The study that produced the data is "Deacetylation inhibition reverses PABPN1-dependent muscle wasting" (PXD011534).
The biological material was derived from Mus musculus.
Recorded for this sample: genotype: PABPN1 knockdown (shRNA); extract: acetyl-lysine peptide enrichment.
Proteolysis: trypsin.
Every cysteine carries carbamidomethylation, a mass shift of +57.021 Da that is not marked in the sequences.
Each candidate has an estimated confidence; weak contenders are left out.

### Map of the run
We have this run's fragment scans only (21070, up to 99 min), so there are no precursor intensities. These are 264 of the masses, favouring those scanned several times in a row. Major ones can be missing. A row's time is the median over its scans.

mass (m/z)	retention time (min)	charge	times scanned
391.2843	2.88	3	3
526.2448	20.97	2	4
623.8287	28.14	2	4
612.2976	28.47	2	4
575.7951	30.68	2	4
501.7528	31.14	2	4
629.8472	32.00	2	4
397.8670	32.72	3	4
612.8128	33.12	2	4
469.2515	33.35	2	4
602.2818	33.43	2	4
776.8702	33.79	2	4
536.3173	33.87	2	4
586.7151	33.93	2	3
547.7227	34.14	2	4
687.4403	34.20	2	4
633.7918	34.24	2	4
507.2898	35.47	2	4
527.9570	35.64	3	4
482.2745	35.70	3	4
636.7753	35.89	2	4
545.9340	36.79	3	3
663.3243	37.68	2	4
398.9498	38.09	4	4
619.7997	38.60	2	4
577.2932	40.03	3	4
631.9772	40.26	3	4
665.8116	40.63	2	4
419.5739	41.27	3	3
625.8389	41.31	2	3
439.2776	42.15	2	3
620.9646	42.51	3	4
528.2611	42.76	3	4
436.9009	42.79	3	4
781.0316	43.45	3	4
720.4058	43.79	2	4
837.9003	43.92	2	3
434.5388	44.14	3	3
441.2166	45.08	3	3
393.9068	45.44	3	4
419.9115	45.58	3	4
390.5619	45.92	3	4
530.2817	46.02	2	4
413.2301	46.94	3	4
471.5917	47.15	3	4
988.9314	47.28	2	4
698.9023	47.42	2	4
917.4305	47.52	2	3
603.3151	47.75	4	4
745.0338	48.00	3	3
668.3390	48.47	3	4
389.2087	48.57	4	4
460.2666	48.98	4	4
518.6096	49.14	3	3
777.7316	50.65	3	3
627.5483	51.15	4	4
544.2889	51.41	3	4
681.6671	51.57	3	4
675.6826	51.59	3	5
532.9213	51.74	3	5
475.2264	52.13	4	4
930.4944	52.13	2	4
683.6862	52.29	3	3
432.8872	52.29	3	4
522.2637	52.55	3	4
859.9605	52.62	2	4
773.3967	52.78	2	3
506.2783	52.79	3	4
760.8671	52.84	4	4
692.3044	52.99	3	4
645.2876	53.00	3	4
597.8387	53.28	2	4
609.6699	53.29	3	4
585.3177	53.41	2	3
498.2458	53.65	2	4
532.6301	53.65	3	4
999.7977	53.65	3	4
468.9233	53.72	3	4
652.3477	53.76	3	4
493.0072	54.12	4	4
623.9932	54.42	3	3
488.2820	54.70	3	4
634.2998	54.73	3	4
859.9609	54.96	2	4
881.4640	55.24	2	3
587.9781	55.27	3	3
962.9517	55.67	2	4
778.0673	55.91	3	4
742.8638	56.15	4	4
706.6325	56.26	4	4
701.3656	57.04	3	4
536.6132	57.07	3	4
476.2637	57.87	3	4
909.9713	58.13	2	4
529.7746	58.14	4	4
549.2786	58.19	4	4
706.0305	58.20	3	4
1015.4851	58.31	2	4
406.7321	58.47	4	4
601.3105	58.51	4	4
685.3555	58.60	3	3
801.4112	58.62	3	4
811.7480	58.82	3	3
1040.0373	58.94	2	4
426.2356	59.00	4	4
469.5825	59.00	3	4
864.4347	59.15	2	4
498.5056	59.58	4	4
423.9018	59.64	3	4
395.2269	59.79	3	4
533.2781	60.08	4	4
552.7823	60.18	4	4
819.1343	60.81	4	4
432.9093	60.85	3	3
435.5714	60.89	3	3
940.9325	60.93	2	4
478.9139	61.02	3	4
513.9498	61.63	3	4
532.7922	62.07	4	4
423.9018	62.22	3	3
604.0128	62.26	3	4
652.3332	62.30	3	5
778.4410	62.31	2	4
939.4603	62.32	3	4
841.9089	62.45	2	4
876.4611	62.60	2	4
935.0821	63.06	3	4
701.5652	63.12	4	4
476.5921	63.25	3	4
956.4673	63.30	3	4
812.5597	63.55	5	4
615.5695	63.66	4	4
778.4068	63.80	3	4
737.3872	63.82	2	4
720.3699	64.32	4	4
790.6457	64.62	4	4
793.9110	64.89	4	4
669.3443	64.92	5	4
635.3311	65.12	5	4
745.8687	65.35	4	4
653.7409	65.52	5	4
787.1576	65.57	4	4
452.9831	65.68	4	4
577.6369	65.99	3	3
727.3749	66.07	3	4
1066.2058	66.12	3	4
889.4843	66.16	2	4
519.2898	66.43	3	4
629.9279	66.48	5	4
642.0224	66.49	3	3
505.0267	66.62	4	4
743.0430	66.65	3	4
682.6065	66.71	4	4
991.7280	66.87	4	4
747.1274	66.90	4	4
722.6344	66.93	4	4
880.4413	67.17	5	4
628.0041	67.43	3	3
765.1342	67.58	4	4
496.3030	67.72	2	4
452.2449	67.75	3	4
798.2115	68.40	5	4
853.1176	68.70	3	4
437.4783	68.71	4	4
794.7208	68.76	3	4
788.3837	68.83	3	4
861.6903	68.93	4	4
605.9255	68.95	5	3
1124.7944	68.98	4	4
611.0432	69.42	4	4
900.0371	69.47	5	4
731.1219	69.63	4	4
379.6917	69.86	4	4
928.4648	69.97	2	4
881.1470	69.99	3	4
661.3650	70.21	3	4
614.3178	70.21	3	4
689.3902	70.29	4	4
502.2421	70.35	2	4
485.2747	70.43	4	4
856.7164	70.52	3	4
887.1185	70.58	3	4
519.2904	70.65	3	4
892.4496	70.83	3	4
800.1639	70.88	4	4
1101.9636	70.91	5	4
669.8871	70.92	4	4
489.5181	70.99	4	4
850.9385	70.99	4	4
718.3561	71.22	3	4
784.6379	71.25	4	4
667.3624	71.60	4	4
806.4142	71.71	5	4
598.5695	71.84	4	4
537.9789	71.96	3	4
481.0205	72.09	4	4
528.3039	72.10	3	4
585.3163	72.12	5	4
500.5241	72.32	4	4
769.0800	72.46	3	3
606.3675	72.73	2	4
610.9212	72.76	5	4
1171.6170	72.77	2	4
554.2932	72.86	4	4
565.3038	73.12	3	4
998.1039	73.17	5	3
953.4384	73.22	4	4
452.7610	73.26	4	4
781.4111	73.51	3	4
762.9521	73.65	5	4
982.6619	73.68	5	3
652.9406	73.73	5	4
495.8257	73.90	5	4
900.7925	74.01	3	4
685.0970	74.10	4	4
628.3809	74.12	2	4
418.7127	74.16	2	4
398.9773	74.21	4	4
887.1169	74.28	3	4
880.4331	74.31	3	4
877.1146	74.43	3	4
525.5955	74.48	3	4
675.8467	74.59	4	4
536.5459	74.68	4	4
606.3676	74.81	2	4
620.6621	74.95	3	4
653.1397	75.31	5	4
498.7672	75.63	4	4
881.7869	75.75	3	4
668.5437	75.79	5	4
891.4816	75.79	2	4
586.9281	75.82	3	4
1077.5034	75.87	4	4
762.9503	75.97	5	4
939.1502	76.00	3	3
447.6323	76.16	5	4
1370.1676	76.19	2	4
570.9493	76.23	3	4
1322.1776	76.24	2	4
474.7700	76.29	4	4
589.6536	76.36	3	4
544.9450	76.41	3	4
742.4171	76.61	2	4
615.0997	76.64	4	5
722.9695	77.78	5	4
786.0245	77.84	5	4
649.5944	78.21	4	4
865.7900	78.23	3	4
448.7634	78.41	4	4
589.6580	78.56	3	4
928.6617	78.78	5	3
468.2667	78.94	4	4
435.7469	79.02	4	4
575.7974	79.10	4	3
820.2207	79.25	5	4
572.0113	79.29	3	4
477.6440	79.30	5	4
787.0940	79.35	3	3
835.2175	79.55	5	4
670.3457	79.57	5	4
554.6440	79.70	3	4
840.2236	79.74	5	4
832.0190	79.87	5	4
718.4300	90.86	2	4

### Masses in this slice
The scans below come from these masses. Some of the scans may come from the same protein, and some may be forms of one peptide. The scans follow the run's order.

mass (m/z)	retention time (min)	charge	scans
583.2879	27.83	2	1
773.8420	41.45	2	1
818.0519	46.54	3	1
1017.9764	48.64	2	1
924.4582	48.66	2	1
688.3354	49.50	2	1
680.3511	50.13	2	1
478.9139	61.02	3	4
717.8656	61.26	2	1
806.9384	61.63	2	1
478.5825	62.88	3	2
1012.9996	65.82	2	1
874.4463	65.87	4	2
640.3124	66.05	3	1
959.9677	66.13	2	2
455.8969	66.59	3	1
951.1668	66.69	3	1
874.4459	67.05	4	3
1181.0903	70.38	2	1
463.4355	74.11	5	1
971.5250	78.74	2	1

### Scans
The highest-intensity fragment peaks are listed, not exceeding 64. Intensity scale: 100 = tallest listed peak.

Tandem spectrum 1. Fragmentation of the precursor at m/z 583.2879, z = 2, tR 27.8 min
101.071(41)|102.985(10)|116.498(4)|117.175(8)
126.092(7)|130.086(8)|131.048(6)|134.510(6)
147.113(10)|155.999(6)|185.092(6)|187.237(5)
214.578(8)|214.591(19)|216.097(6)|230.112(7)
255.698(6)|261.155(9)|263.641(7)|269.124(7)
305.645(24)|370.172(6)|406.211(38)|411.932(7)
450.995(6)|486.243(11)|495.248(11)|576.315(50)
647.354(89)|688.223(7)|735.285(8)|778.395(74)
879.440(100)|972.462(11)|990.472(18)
Explained peaks: y(1) = 147.113 | y(3) = 406.211 | y(4) = 576.315 | y(5) = 647.354 | y(6) = 778.395 | y(7) = 879.440 | y(1)-NH3 = 130.086 | y(8)-NH3 = 990.472 | y(8)-H2O^2+ = 495.248 | b(3)-H2O = 269.124 | b(4)-H2O = 370.172 | int SQ = 216.097 | int QT = 230.112 | immonium Q = 101.071 | immonium K(ac)-NH3 = 126.092
Call: ASQTMAK[+42.0106]CVK [firm]
Source protein: NADH-ubiquinone oxidoreductase 75 kDa subunit, mitochondrial (Ndufs1, Q91VD9)

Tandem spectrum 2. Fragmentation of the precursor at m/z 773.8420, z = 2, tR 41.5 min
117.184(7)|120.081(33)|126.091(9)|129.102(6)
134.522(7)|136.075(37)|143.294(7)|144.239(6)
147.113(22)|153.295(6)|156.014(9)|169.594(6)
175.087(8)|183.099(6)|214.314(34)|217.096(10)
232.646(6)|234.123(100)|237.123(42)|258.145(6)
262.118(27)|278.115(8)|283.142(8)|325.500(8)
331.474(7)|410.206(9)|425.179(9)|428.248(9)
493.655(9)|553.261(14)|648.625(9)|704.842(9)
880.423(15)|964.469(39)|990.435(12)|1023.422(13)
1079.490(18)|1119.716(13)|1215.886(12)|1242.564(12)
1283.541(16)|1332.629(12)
Explained peaks: y(1) = 147.113 | y(4) = 553.261 | b(2) = 262.118 | b(3) = 425.179 | y(1)-H2O = 129.102 | y(2)-H2O = 258.145 | a(2) = 234.123 | immonium F = 120.081 | immonium K(ac)-NH3 = 126.091 | immonium Y = 136.075
Call: NFYDGPEK[+42.0106]NYEK picked at isotope +1 [tentative]
Source protein: NADH dehydrogenase [ubiquinone] 1 beta subcomplex subunit 5, mitochondrial (Ndufb5, Q9CQH3), if the peptide is right

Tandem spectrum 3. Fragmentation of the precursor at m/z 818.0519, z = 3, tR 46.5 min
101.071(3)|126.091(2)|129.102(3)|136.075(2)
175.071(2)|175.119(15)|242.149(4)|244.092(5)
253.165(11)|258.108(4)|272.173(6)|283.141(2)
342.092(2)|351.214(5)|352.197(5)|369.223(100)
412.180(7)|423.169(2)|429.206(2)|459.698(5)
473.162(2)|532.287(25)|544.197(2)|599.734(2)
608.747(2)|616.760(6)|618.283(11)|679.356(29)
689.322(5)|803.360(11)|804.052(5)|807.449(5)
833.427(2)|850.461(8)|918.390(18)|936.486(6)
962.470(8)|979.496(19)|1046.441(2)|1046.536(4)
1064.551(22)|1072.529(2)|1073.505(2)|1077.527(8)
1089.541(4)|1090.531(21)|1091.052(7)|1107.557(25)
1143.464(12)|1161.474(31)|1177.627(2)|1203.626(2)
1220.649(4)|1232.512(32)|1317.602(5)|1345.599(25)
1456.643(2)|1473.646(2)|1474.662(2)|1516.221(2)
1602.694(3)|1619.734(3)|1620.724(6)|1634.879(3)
Explained peaks: y(1) = 175.119 | y(2) = 272.173 | y(3) = 369.223 | y(4) = 532.287 | y(5) = 679.356 | y(6) = 850.461 | y(7) = 979.496 | y(8) = 1107.557 | y(9) = 1220.649 | b(2) = 175.071 | b(6) = 618.283 | b(7) = 689.322 | b(8) = 803.360 | b(9) = 918.390 | b(9)^2+ = 459.698 | b(10) = 1046.441 | b(11) = 1161.474 | b(12) = 1232.512 | b(12)^2+ = 616.760 | b(13) = 1345.599 | b(14) = 1473.646 | b(15) = 1602.694 | y(3)-H2O = 351.214 | y(3)-NH3 = 352.197 | y(6)-NH3 = 833.427 | y(7)-NH3 = 962.470 | y(8)-H2O = 1089.541 | y(8)-NH3 = 1090.531 | b(3)-H2O = 244.092 | b(11)-H2O = 1143.464 | a(13) = 1317.602 | int IQ = 242.149 | int QE = 258.108 | int QEK[+43.0058] = 429.206 | int NDQD = 473.162 | immonium Q = 101.071 | immonium Y = 136.075 | b(14) 13C = 1474.662
Call: SSSRAEANDQDAIQEK[+43.0058]FYPPR [good]
Source protein: Myotilin (Myot, Q9JIF9)

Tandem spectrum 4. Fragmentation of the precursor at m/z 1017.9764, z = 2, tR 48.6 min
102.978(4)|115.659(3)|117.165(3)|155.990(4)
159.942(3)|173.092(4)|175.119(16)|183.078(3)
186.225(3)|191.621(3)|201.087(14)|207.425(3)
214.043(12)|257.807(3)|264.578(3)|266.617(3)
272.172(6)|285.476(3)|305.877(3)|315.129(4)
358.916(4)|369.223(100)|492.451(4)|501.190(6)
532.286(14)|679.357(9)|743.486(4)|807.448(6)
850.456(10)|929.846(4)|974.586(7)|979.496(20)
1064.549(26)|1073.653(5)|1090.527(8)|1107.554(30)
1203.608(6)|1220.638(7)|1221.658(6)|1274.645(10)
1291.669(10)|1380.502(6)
Against scan 3, the neutral mass is about 417.20 Da lighter. Shared peaks include scan 3's y(2), y(3), y(4), y(5), y(6), y(7), y(8) and y(9). Shifted by that mass: scan 3's b(6) to 201.087 (b(2) here), b(9) to 501.190 (b(5) here).
Explained peaks: y(1) = 175.119 | y(2) = 272.172 | y(3) = 369.223 | y(4) = 532.286 | y(5) = 679.357 | y(6) = 850.456 | y(7) = 979.496 | y(8) = 1107.554 | y(9) = 1220.638 | y(10) = 1291.669 | b(2) = 201.087 | b(5) = 501.190 | y(8)-NH3 = 1090.527 | y(9)-NH3 = 1203.608 | y(10)-NH3 = 1274.645 | b(2)-H2O = 183.078 | a(2) = 173.092 | int EAN = 315.129
Call: AEANDQDAIQEK[+43.0058]FYPPR [good]
Source protein: Myotilin (Myot, Q9JIF9)

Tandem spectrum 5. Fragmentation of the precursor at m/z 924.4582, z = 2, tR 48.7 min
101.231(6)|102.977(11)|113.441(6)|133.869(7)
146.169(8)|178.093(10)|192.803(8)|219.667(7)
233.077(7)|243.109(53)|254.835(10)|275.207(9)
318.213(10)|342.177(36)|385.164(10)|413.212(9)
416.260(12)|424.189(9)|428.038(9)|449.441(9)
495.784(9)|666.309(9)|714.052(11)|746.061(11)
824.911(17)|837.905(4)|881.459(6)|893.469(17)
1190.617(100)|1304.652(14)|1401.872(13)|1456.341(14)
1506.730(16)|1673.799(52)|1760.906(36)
Explained peaks: y(3) = 416.260 | y(10) = 1190.617 | y(11) = 1304.652 | y(13) = 1506.730 | b(2) = 243.109 | b(3) = 342.177 | b(4) = 413.212 | b(15) = 1673.799
Call: NQVAMNPTNTVFDAK[+42.0106]R [good]
Source protein: Heat shock cognate 71 kDa protein (Hspa8, P63017)

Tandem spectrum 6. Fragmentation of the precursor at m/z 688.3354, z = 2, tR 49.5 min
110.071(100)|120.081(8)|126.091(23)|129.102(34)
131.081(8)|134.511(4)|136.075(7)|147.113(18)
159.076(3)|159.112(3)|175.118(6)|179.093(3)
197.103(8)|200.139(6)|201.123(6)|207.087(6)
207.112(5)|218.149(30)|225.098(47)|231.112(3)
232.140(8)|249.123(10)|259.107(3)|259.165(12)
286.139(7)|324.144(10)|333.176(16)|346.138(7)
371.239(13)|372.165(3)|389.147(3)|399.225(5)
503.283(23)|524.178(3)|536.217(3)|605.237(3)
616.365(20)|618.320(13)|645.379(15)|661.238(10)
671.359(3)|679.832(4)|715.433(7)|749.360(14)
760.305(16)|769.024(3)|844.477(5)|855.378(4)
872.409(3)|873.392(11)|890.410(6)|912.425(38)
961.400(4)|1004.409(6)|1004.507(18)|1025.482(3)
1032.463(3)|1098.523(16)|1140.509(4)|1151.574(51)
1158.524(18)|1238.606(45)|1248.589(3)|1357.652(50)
Explained peaks: y(1) = 147.113 | y(2) = 218.149 | y(3) = 333.176 | y(4) = 503.283 | y(5) = 616.365 | y(6) = 715.433 | y(7) = 844.477 | y(8) = 1004.507 | y(9) = 1151.574 | y(10) = 1238.606 | b(2) = 225.098 | b(3) = 372.165 | b(5) = 661.238 | b(6) = 760.305 | b(7) = 873.392 | b(9) = 1158.524 | y(1)-H2O = 129.102 | y(2)-H2O = 200.139 | y(2)-NH3 = 201.123 | b(2)-H2O = 207.087 | b(7)-H2O = 855.378 | b(8)-H2O = 1025.482 | b(9)-H2O = 1140.509 | a(2) = 197.103 | int K[+42.0106]D = 286.139 | int CEV = 389.147 | int LK[+42.0106]D = 399.225 | int SFCE = 524.178 | int FCEV = 536.217 | immonium H = 110.071 | immonium F = 120.081 | immonium K(ac)-NH3 = 126.091
Call: HSFCEVLK[+42.0106]DAK [firm]
Source protein: NADH-ubiquinone oxidoreductase 75 kDa subunit, mitochondrial (Ndufs1, Q91VD9)

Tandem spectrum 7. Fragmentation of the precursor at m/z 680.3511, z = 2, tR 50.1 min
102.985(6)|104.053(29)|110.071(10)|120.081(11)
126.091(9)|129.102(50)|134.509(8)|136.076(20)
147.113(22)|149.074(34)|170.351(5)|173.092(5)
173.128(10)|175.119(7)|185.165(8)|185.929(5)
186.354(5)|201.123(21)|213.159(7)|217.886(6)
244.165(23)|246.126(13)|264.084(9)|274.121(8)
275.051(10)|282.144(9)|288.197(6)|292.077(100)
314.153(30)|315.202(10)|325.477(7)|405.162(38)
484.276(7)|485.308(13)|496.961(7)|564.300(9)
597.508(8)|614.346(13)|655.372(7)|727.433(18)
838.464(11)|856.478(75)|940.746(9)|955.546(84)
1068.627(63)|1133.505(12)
Explained peaks: y(1) = 147.113 | y(2) = 244.165 | y(3) = 315.202 | y(4) = 485.308 | y(5) = 614.346 | y(6) = 727.433 | y(7) = 856.478 | y(8) = 955.546 | y(9) = 1068.627 | b(2) = 292.077 | b(3) = 405.162 | y(1)-H2O = 129.102 | y(7)-H2O = 838.464 | a(2) = 264.084 | int LV-CO = 185.165 | int LV = 213.159 | int CL-CO = 246.126 | int CL = 274.121 | int IEK[+42.0106]A = 484.276 | immonium M = 104.053 | immonium K(ac)-NH3 = 126.091
Call: MCLVEIEK[+42.0106]APK [firm]
Source protein: NADH-ubiquinone oxidoreductase 75 kDa subunit, mitochondrial (Ndufs1, Q91VD9)

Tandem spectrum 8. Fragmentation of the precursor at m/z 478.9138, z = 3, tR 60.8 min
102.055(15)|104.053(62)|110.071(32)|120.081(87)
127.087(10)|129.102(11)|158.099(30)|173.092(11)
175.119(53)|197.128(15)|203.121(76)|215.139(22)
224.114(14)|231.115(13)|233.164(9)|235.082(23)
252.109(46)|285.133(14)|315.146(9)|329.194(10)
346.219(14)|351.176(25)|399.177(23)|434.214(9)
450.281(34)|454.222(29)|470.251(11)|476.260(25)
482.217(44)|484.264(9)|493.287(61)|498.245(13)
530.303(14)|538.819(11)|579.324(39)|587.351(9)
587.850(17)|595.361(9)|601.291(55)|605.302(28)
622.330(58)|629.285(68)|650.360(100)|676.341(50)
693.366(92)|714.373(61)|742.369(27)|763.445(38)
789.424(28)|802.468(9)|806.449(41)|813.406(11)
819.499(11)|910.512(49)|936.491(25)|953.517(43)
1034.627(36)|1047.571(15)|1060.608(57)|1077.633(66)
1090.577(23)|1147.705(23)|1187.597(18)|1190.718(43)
Explained peaks: y(1) = 175.119 | y(2) = 346.219 | y(3) = 493.287 | y(4) = 622.330 | y(5) = 693.366 | y(6) = 806.449 | y(7) = 953.517 | y(8) = 1090.577 | b(2) = 231.115 | b(4) = 482.217 | b(5) = 629.285 | b(5)^2+ = 315.146 | b(6) = 742.369 | b(7) = 813.406 | y(2)-NH3 = 329.194 | y(3)-NH3 = 476.260 | y(4)-NH3 = 605.302 | y(5)-NH3 = 676.341 | y(6)-NH3 = 789.424 | y(7)-NH3 = 936.491 | y(9)-NH3 = 1187.597 | a(2) = 203.121 | a(4) = 454.222 | a(5) = 601.291 | a(6) = 714.373 | int NH-CO = 224.114 | int NH = 252.109 | int HF = 285.133 | int VNH = 351.176 | int NHF = 399.177 | int VNHF = 498.245 | immonium E = 102.055 | immonium M = 104.053 | immonium H = 110.071 | immonium F = 120.081
Call: MVNHFIAEFK[+43.0058]R [good]
Source protein: Heat shock cognate 71 kDa protein (Hspa8, P63017)

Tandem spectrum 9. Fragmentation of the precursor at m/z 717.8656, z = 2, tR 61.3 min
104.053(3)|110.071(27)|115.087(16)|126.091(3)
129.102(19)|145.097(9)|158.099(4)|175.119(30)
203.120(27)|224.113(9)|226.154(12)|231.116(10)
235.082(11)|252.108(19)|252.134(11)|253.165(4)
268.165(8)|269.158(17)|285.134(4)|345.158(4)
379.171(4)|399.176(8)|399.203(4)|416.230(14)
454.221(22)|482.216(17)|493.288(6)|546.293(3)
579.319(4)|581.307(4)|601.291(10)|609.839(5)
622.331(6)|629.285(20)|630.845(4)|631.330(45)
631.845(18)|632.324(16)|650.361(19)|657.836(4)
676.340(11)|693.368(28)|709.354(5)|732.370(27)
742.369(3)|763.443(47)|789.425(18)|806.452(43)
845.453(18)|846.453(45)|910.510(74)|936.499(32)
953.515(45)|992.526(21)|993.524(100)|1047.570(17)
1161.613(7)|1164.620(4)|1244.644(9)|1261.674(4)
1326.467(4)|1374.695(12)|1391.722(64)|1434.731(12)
Same neutral mass as scan 8, in a different charge state and at about the same time. Recurring here: scan 8's b(5), b(6), y(1), y(3), y(4), y(5), y(6) and y(7).
Explained peaks: y(1) = 175.119 | y(3) = 493.288 | y(4) = 622.331 | y(5) = 693.368 | y(6) = 806.452 | y(7) = 953.515 | b(2) = 231.116 | b(3) = 345.158 | b(4) = 482.216 | b(5) = 629.285 | b(6) = 742.369 | y(5)-NH3 = 676.340 | y(6)-NH3 = 789.425 | y(7)-NH3 = 936.499 | a(2) = 203.120 | a(4) = 454.221 | a(5) = 601.291 | parent-NH3^2+ = 709.354 | parent = 1434.731 | int NHF = 399.176 | immonium M = 104.053 | immonium H = 110.071
Call: MVNHFIAEFK[+43.0058]R [good]
Source protein: Heat shock cognate 71 kDa protein (Hspa8, P63017)

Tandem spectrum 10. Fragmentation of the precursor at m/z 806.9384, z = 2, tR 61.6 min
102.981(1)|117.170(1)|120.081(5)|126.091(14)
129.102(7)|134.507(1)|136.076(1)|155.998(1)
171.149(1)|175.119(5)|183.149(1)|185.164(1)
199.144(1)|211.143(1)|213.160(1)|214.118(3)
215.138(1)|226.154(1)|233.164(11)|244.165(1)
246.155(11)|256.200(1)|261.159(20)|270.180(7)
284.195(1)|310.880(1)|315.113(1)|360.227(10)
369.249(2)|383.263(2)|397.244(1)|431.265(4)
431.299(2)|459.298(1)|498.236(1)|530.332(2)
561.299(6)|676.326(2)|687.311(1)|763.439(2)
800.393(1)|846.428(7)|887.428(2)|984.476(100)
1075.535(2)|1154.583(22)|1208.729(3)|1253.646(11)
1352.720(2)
Explained peaks: y(1) = 175.119 | y(2) = 246.155 | y(5) = 687.311 | y(6) = 800.393 | y(7) = 887.428 | y(8) = 984.476 | y(9) = 1154.583 | y(10) = 1253.646 | y(11) = 1352.720 | b(2) = 261.159 | b(3) = 360.227 | b(4) = 459.298 | a(2) = 233.164 | a(4) = 431.299 | int VV-CO = 171.149 | int VV = 199.144 | int VK[+42.0106] = 270.180 | int VVK[+42.0106] = 369.249 | immonium F = 120.081 | immonium K(ac)-NH3 = 126.091 | immonium Y = 136.076
Call: LFVVK[+42.0106]PSLYYDAR [firm]
Source protein: NADH dehydrogenase [ubiquinone] 1 beta subcomplex subunit 5, mitochondrial (Ndufb5, Q9CQH3)

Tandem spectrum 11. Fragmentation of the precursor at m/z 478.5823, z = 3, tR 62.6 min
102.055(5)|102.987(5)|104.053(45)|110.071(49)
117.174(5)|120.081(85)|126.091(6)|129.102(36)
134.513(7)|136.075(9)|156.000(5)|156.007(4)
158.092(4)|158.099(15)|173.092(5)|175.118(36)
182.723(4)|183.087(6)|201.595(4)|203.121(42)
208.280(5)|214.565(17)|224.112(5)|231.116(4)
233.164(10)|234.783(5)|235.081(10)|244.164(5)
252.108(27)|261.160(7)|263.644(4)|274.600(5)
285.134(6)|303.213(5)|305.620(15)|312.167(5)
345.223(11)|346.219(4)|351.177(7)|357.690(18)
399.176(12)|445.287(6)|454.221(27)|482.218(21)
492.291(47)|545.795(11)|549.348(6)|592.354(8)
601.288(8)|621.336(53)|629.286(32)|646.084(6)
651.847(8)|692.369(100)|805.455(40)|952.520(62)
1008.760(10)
Compared with scan 9, this peptide measures about 0.99 Da lighter. Recurring here: scan 9's b(2), b(4), b(5) and y(1). Shifted by that mass: scan 9's y(3) to 492.291, y(4) to 621.336, y(5) to 692.369, y(6) to 805.455, y(7) to 952.520.
Explained peaks: y(1) = 175.118 | y(2) = 345.223 | y(3) = 492.291 | y(4) = 621.336 | y(5) = 692.369 | y(6) = 805.455 | y(7) = 952.520 | y(10)^2+ = 651.847 | b(2) = 231.116 | b(4) = 482.218 | b(5) = 629.286 | y(1)-NH3 = 158.092 | a(2) = 203.121 | a(4) = 454.221 | a(5) = 601.288 | int NH-CO = 224.112 | int FI-CO = 233.164 | int NH = 252.108 | int FI = 261.160 | int HF = 285.134 | int VNH = 351.177 | int NHF = 399.176 | immonium E = 102.055 | immonium M = 104.053 | immonium H = 110.071 | immonium F = 120.081 | immonium K(ac)-NH3 = 126.091
Call: MVNHFIAEFK[+42.0106]R [firm]
Source protein: Heat shock cognate 71 kDa protein (Hspa8, P63017)

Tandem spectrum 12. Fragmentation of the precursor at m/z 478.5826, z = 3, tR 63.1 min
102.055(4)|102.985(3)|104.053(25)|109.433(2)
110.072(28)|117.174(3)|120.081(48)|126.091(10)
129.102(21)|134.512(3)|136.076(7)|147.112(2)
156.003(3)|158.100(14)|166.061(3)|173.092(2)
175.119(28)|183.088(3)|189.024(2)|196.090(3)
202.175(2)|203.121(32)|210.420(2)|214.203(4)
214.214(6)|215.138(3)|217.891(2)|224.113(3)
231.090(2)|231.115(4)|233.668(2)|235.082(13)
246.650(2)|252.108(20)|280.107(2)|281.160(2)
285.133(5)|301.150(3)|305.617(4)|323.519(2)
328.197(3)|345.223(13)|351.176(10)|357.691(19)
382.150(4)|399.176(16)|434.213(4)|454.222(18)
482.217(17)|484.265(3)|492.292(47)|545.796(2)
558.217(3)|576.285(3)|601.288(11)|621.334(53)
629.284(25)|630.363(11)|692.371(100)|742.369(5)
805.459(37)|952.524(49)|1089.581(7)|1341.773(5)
The same precursor as scan 11 and at about the same time. The peaks in common include scan 11's b(5), y(1), y(2), y(3), y(4), y(5), y(6) and y(7).
Explained peaks: y(1) = 175.119 | y(2) = 345.223 | y(3) = 492.292 | y(3)^2+ = 246.650 | y(4) = 621.334 | y(5) = 692.371 | y(6) = 805.459 | y(7) = 952.524 | y(8) = 1089.581 | b(2) = 231.115 | b(4) = 482.217 | b(5) = 629.284 | b(6) = 742.369 | y(2)-NH3 = 328.197 | a(2) = 203.121 | a(4) = 454.222 | a(5) = 601.288 | int NH-CO = 224.113 | int NH = 252.108 | int HF = 285.133 | int VNH = 351.176 | int NHF = 399.176 | immonium E = 102.055 | immonium M = 104.053 | immonium H = 110.072 | immonium F = 120.081 | immonium K(ac)-NH3 = 126.091
Call: MVNHFIAEFK[+42.0106]R [firm]
Source protein: Heat shock cognate 71 kDa protein (Hspa8, P63017)

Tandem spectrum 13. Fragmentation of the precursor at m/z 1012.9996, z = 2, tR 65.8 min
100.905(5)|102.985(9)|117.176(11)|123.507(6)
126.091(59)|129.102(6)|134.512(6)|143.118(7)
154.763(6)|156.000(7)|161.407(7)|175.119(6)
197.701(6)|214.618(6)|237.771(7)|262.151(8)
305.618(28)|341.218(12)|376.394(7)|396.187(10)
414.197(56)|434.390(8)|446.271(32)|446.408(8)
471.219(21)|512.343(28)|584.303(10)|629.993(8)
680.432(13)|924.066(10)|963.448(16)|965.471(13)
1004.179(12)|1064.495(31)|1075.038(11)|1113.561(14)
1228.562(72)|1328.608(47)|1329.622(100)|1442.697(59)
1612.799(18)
Explained peaks: y(1) = 175.119 | y(2) = 262.151 | y(4) = 446.271 | y(8) = 963.448 | y(9) = 1064.495 | y(11) = 1328.608 | b(3) = 414.197 | b(4) = 471.219 | b(5) = 584.303 | b(3)-H2O = 396.187 | int K[+42.0106]GL = 341.218 | immonium K(ac)-NH3 = 126.091 | immonium K(ac) = 143.118
Call: NEK[+42.0106]GLLTYTSWEDALSR [good]
Source protein: NADH-ubiquinone oxidoreductase 75 kDa subunit, mitochondrial (Ndufs1, Q91VD9)

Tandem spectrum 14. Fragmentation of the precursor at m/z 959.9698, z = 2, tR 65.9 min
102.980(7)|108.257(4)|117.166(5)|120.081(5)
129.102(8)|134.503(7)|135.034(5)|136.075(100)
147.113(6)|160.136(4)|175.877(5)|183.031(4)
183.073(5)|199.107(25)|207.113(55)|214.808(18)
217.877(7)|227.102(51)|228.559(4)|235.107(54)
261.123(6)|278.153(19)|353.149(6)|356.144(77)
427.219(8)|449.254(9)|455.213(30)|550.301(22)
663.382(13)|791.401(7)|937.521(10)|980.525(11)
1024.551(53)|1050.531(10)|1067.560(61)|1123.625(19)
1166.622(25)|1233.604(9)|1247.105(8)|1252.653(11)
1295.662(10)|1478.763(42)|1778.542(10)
Explained peaks: y(1) = 147.113 | y(2) = 278.153 | y(3) = 449.254 | y(4) = 550.301 | y(5) = 663.382 | y(8) = 980.525 | y(9) = 1067.560 | y(10) = 1166.622 | y(11) = 1295.662 | b(2) = 235.107 | y(1)-H2O = 129.102 | y(2)-NH3 = 261.123 | y(9)-NH3 = 1050.531 | a(2) = 207.113 | int PE-CO = 199.107 | int PE = 227.102 | int PEE = 356.144 | int PEEV = 455.213 | immonium F = 120.081 | immonium Y = 136.075
Call: SFYPEEVSSMVLTK[+43.0058]MK [good]
Source protein: Heat shock cognate 71 kDa protein (Hspa8, P63017)

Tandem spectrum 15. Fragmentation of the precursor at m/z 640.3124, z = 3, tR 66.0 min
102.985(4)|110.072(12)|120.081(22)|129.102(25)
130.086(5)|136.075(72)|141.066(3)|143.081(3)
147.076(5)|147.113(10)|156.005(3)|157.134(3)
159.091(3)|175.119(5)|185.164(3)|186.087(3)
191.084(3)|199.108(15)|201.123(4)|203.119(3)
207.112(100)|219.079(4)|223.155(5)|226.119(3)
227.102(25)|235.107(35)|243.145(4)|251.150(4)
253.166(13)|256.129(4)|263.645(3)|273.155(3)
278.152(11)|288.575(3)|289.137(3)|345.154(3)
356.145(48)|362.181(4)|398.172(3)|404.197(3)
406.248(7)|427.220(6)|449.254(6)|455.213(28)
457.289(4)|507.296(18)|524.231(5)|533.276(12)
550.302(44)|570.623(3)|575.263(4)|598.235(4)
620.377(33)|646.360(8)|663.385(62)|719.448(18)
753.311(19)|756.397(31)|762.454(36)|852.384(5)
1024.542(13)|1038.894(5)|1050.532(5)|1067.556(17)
Same neutral mass as scan 14, at another charge and at about the same time. Recurring here: that scan's b(2), y(1), y(2), y(3), y(4), y(5) and y(9).
Explained peaks: y(1) = 147.113 | y(2) = 278.152 | y(3) = 449.254 | y(4) = 550.302 | y(5) = 663.385 | y(6) = 762.454 | y(9) = 1067.556 | b(2) = 235.107 | b(3) = 398.172 | b(6) = 753.311 | b(7) = 852.384 | y(1)-H2O = 129.102 | y(1)-NH3 = 130.086 | y(4)-NH3 = 533.276 | y(5)-NH3 = 646.360 | y(9)-NH3 = 1050.532 | a(2) = 207.112 | int SM-CO = 191.084 | int PE-CO = 199.108 | int SM = 219.079 | int PE = 227.102 | int TK[+43.0058] = 273.155 | int PEE = 356.145 | int TK[+43.0058]M = 404.197 | int PEEV = 455.213 | immonium F = 120.081 | immonium Y = 136.075
Call: SFYPEEVSSMVLTK[+43.0058]MK [good]
Source protein: Heat shock cognate 71 kDa protein (Hspa8, P63017)

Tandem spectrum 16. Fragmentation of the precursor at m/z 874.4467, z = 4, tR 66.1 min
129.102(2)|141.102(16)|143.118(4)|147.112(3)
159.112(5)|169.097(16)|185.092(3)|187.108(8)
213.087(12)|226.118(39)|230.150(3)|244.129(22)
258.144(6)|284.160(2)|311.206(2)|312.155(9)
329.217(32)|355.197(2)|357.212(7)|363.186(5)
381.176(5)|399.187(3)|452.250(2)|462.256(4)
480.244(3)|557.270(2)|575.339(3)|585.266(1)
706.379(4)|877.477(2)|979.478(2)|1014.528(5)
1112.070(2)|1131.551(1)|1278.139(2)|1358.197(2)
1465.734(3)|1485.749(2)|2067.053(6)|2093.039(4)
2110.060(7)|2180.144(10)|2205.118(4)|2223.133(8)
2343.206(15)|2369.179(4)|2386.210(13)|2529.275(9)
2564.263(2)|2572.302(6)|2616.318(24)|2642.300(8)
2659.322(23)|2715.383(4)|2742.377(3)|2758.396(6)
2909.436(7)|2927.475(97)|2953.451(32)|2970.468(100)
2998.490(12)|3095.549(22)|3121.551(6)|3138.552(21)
Explained peaks: y(1) = 147.112 | y(3) = 363.186 | y(4) = 462.256 | y(5) = 575.339 | y(6) = 706.379 | y(7) = 877.477 | y(8) = 1014.528 | y(18) = 2110.060 | y(19) = 2223.133 | y(19)^2+ = 1112.070 | y(20) = 2386.210 | y(21) = 2572.302 | y(22) = 2659.322 | y(23) = 2758.396 | y(25) = 2970.468 | y(25)^2+ = 1485.749 | y(27) = 3138.552 | b(2) = 187.108 | b(3) = 244.129 | b(4) = 357.212 | y(1)-H2O = 129.102 | y(2)-H2O = 258.144 | y(18)-NH3 = 2093.039 | y(19)-H2O = 2205.118 | y(20)-NH3 = 2369.179 | y(21)-NH3^2+ = 1278.139 | y(22)-NH3 = 2642.300 | y(25)-NH3 = 2953.451 | y(27)-NH3 = 3121.551 | b(2)-H2O = 169.097 | b(3)-H2O = 226.118 | a(2) = 159.112 | a(4) = 329.217 | int PD-CO = 185.092 | int PD = 213.087 | int PDV = 312.155 | int SGLP = 355.197 | int PAPD = 381.176 | int PDVS = 399.187 | int PAPDV = 480.244 | int PDVSW = 585.266
Call: VSGLPAPDVSWYLNGRPVQSDELHK[+43.0058]MIVSEK [good]
Source protein: Myotilin (Myot, Q9JIF9)

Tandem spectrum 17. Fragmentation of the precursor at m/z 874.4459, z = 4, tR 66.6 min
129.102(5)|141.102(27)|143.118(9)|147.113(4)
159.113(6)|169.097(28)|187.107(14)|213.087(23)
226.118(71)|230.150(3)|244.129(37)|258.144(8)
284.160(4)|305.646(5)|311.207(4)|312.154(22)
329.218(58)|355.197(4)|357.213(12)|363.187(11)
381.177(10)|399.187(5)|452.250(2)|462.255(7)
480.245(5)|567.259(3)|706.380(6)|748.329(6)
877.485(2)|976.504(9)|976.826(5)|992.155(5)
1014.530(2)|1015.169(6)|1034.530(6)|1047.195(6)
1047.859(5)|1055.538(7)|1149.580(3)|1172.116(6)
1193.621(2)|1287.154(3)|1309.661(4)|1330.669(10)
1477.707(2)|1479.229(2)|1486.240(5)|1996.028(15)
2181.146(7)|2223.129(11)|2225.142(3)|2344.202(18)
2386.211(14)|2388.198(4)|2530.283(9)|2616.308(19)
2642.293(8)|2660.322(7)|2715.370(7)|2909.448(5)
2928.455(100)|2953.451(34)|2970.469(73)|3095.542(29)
Explained peaks: y(1) = 147.113 | y(3) = 363.187 | y(4) = 462.255 | y(6) = 706.380 | y(7) = 877.485 | y(8) = 1014.530 | y(17) = 1996.028 | y(18)^2+ = 1055.538 | y(20) = 2386.211 | y(20)^2+ = 1193.621 | y(25) = 2970.469 | b(2) = 187.107 | b(3) = 244.129 | b(4) = 357.213 | b(24)^2+ = 1309.661 | y(1)-H2O = 129.102 | y(2)-H2O = 258.144 | y(22)-NH3 = 2642.293 | y(25)-NH3 = 2953.451 | b(2)-H2O = 169.097 | b(3)-H2O = 226.118 | a(2) = 159.113 | a(4) = 329.218 | int PD = 213.087 | int PDV = 312.154 | int SGLP = 355.197 | int PAPD = 381.177 | int PDVS = 399.187 | int PAPDV = 480.245 | int PDVSWY = 748.329
Call: VSGLPAPDVSWYLNGRPVQSDELHK[+43.0058]MIVSEK [tentative]
Source protein: Myotilin (Myot, Q9JIF9), if the peptide is right

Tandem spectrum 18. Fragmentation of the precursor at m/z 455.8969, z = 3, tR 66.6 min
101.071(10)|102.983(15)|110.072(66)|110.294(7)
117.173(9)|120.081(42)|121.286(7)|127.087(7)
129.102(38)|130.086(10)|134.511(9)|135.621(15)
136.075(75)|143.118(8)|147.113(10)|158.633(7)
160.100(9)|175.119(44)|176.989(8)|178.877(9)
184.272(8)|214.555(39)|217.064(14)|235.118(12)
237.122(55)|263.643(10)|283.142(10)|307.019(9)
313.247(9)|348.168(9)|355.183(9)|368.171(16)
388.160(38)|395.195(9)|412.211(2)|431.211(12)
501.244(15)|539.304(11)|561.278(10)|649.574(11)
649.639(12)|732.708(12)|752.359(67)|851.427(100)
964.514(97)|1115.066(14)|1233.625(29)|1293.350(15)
Explained peaks: no assignments
Call: no peptide assigned

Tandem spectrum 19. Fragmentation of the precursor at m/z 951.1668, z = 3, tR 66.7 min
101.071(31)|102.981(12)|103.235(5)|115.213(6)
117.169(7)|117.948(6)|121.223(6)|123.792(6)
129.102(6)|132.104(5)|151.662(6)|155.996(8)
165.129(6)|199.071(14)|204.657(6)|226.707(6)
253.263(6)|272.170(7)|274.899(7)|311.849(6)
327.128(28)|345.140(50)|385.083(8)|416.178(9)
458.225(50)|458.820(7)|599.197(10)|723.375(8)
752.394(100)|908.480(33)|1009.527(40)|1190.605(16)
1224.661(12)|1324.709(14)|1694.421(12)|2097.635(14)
Explained peaks: y(6) = 752.394 | y(8) = 908.480 | y(9) = 1009.527 | y(12) = 1324.709 | b(3) = 345.140 | b(4) = 458.225 | y(1)-H2O = 129.102 | b(2)-H2O = 199.071 | b(3)-H2O = 327.128 | immonium Q = 101.071
Call: DTQLITVDEK[+42.0106]LDITTLTGVPEEHIK picked at isotope +1 [good]
Source protein: NADH dehydrogenase [ubiquinone] iron-sulfur protein 4, mitochondrial (Ndufs4, Q9CXZ1)

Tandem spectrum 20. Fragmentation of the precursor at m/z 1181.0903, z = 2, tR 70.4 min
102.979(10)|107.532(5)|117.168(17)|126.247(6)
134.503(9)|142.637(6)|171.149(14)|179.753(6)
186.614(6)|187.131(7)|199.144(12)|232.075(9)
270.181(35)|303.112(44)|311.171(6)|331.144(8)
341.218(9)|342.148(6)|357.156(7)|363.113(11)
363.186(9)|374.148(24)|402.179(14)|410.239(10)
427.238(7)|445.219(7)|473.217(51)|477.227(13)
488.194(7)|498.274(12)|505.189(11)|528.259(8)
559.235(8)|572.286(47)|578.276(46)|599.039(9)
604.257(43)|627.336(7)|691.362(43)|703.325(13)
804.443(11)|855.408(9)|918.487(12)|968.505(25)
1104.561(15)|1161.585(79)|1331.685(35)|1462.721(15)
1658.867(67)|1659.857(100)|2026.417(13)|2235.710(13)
Explained peaks: y(3) = 363.186 | y(4) = 477.227 | y(5) = 578.276 | y(6) = 691.362 | y(7) = 804.443 | y(8) = 918.487 | y(9) = 1104.561 | y(10) = 1161.585 | y(11) = 1331.685 | y(12) = 1462.721 | y(14) = 1658.867 | b(2) = 199.144 | b(3) = 270.181 | b(4) = 341.218 | b(6) = 572.286 | b(7) = 703.325 | a(2) = 171.149 | int AC = 232.075 | int AAC = 303.112 | int CAM = 363.113 | int AACA = 374.148 | int VAAC = 402.179 | int PVMK[+42.0106] = 498.274 | int K[+42.0106]GWN = 528.259 | y(14) 13C = 1659.857
Call: VVAACAMPVMK[+42.0106]GWNILTNSEK [firm]
Source protein: NADH-ubiquinone oxidoreductase 75 kDa subunit, mitochondrial (Ndufs1, Q91VD9)

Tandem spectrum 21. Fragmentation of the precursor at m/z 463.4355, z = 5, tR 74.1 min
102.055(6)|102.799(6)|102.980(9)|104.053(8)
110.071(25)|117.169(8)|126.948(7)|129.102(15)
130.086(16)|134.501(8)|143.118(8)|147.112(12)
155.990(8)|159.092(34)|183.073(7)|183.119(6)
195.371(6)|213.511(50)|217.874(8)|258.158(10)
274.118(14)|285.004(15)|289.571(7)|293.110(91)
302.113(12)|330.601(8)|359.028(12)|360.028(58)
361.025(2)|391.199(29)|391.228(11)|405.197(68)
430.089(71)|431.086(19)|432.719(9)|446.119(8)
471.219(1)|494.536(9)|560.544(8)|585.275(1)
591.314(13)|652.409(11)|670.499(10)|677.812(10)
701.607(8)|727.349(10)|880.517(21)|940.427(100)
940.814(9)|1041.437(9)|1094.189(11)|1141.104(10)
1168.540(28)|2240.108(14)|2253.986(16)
Explained peaks: no assignments
Call: none found

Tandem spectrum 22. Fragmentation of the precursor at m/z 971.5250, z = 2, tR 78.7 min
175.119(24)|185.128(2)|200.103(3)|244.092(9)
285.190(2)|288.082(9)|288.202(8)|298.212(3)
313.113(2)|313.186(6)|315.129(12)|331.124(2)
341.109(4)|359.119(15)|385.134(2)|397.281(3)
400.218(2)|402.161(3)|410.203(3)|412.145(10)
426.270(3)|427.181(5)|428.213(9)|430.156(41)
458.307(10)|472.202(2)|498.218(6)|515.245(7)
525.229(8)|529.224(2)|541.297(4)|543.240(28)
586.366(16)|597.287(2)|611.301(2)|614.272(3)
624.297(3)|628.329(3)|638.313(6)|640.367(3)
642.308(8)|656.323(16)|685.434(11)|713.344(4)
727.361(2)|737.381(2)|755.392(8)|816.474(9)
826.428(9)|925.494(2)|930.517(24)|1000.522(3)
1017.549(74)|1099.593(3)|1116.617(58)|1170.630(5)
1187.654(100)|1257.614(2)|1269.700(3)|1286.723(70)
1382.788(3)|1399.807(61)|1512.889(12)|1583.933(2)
Explained peaks: y(1) = 175.119 | y(2) = 288.202 | y(3) = 458.307 | y(4) = 586.366 | y(5) = 685.434 | y(6) = 816.474 | y(7) = 930.517 | y(8) = 1017.549 | y(9) = 1116.617 | y(10) = 1187.654 | y(11) = 1286.723 | y(12) = 1399.807 | y(13) = 1512.889 | y(14) = 1583.933 | b(3) = 288.082 | b(4) = 359.119 | b(5) = 430.156 | b(6) = 543.240 | b(7) = 656.323 | b(8) = 755.392 | b(9) = 826.428 | b(10) = 925.494 | b(13) = 1257.614 | y(8)-NH3 = 1000.522 | y(9)-NH3 = 1099.593 | y(10)-NH3 = 1170.630 | y(11)-NH3 = 1269.700 | y(12)-NH3 = 1382.788 | b(4)-H2O = 341.109 | b(5)-H2O = 412.145 | b(6)-H2O = 525.229 | b(7)-H2O = 638.313 | b(8)-H2O = 737.381 | a(4) = 331.124 | a(5) = 402.161 | a(6) = 515.245 | a(7) = 628.329 | int AI = 185.128 | int GAA = 200.103 | int DGA = 244.092 | int AIL = 298.212 | int GAAI = 313.186 | int DGAA = 315.129 | int AILV = 397.281
Call: DDGAAILVAVSNMVQK[+42.0106]IR [firm]
Source protein: NADH-ubiquinone oxidoreductase 75 kDa subunit, mitochondrial (Ndufs1, Q91VD9)

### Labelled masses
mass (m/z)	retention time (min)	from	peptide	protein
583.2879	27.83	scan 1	ASQTMAK[+42.0106]CVK	Ndufs1
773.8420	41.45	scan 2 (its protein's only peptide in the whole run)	NFYDGPEK[+42.0106]NYEK picked at isotope +1 (only a guess)	Ndufb5, if the peptide is right (rests on one peptide)
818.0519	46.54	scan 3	SSSRAEANDQDAIQEK[+43.0058]FYPPR	Myot
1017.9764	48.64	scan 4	AEANDQDAIQEK[+43.0058]FYPPR	Myot
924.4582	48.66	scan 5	NQVAMNPTNTVFDAK[+42.0106]R	Hspa8
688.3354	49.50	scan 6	HSFCEVLK[+42.0106]DAK	Ndufs1
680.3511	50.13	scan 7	MCLVEIEK[+42.0106]APK	Ndufs1
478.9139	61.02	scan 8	MVNHFIAEFK[+43.0058]R	Hspa8
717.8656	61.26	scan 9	MVNHFIAEFK[+43.0058]R	Hspa8
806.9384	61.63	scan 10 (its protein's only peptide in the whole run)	LFVVK[+42.0106]PSLYYDAR	Ndufb5 (rests on one peptide)
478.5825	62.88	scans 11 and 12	MVNHFIAEFK[+42.0106]R	Hspa8
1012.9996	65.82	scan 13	NEK[+42.0106]GLLTYTSWEDALSR	Ndufs1
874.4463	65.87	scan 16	VSGLPAPDVSWYLNGRPVQSDELHK[+43.0058]MIVSEK	Myot
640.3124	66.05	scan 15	SFYPEEVSSMVLTK[+43.0058]MK	Hspa8
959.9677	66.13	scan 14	SFYPEEVSSMVLTK[+43.0058]MK	Hspa8
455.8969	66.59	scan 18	unknown	-
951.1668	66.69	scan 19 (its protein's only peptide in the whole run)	DTQLITVDEK[+42.0106]LDITTLTGVPEEHIK picked at isotope +1	Ndufs4 (rests on one peptide)
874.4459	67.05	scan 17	VSGLPAPDVSWYLNGRPVQSDELHK[+43.0058]MIVSEK (only a guess)	Myot, if the peptide is right
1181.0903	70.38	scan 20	VVAACAMPVMK[+42.0106]GWNILTNSEK	Ndufs1
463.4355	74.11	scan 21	unknown	-
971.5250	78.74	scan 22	DDGAAILVAVSNMVQK[+42.0106]IR	Ndufs1

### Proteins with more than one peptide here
- Scans 1, 6, 7, 13, 20 and 22: 6 peptides of NADH-ubiquinone oxidoreductase 75 kDa subunit, mitochondrial (Ndufs1, Q91VD9). These scans cover residues 77-108, 309-325, 460-470, 484-501 and 703-712 of its 727 residues.
- Scans 3, 4 and 16: 3 peptides of Myotilin (Myot, Q9JIF9). These scans cover residues 229-249 and 271-301 of its 496 residues. Scan 17 may belong here too.
- Scans 5, 8, 9, 11, 12, 14 and 15: 3 peptides of Heat shock cognate 71 kDa protein (Hspa8, P63017). These scans cover residues 57-72, 113-128 and 237-247 of its 646 residues.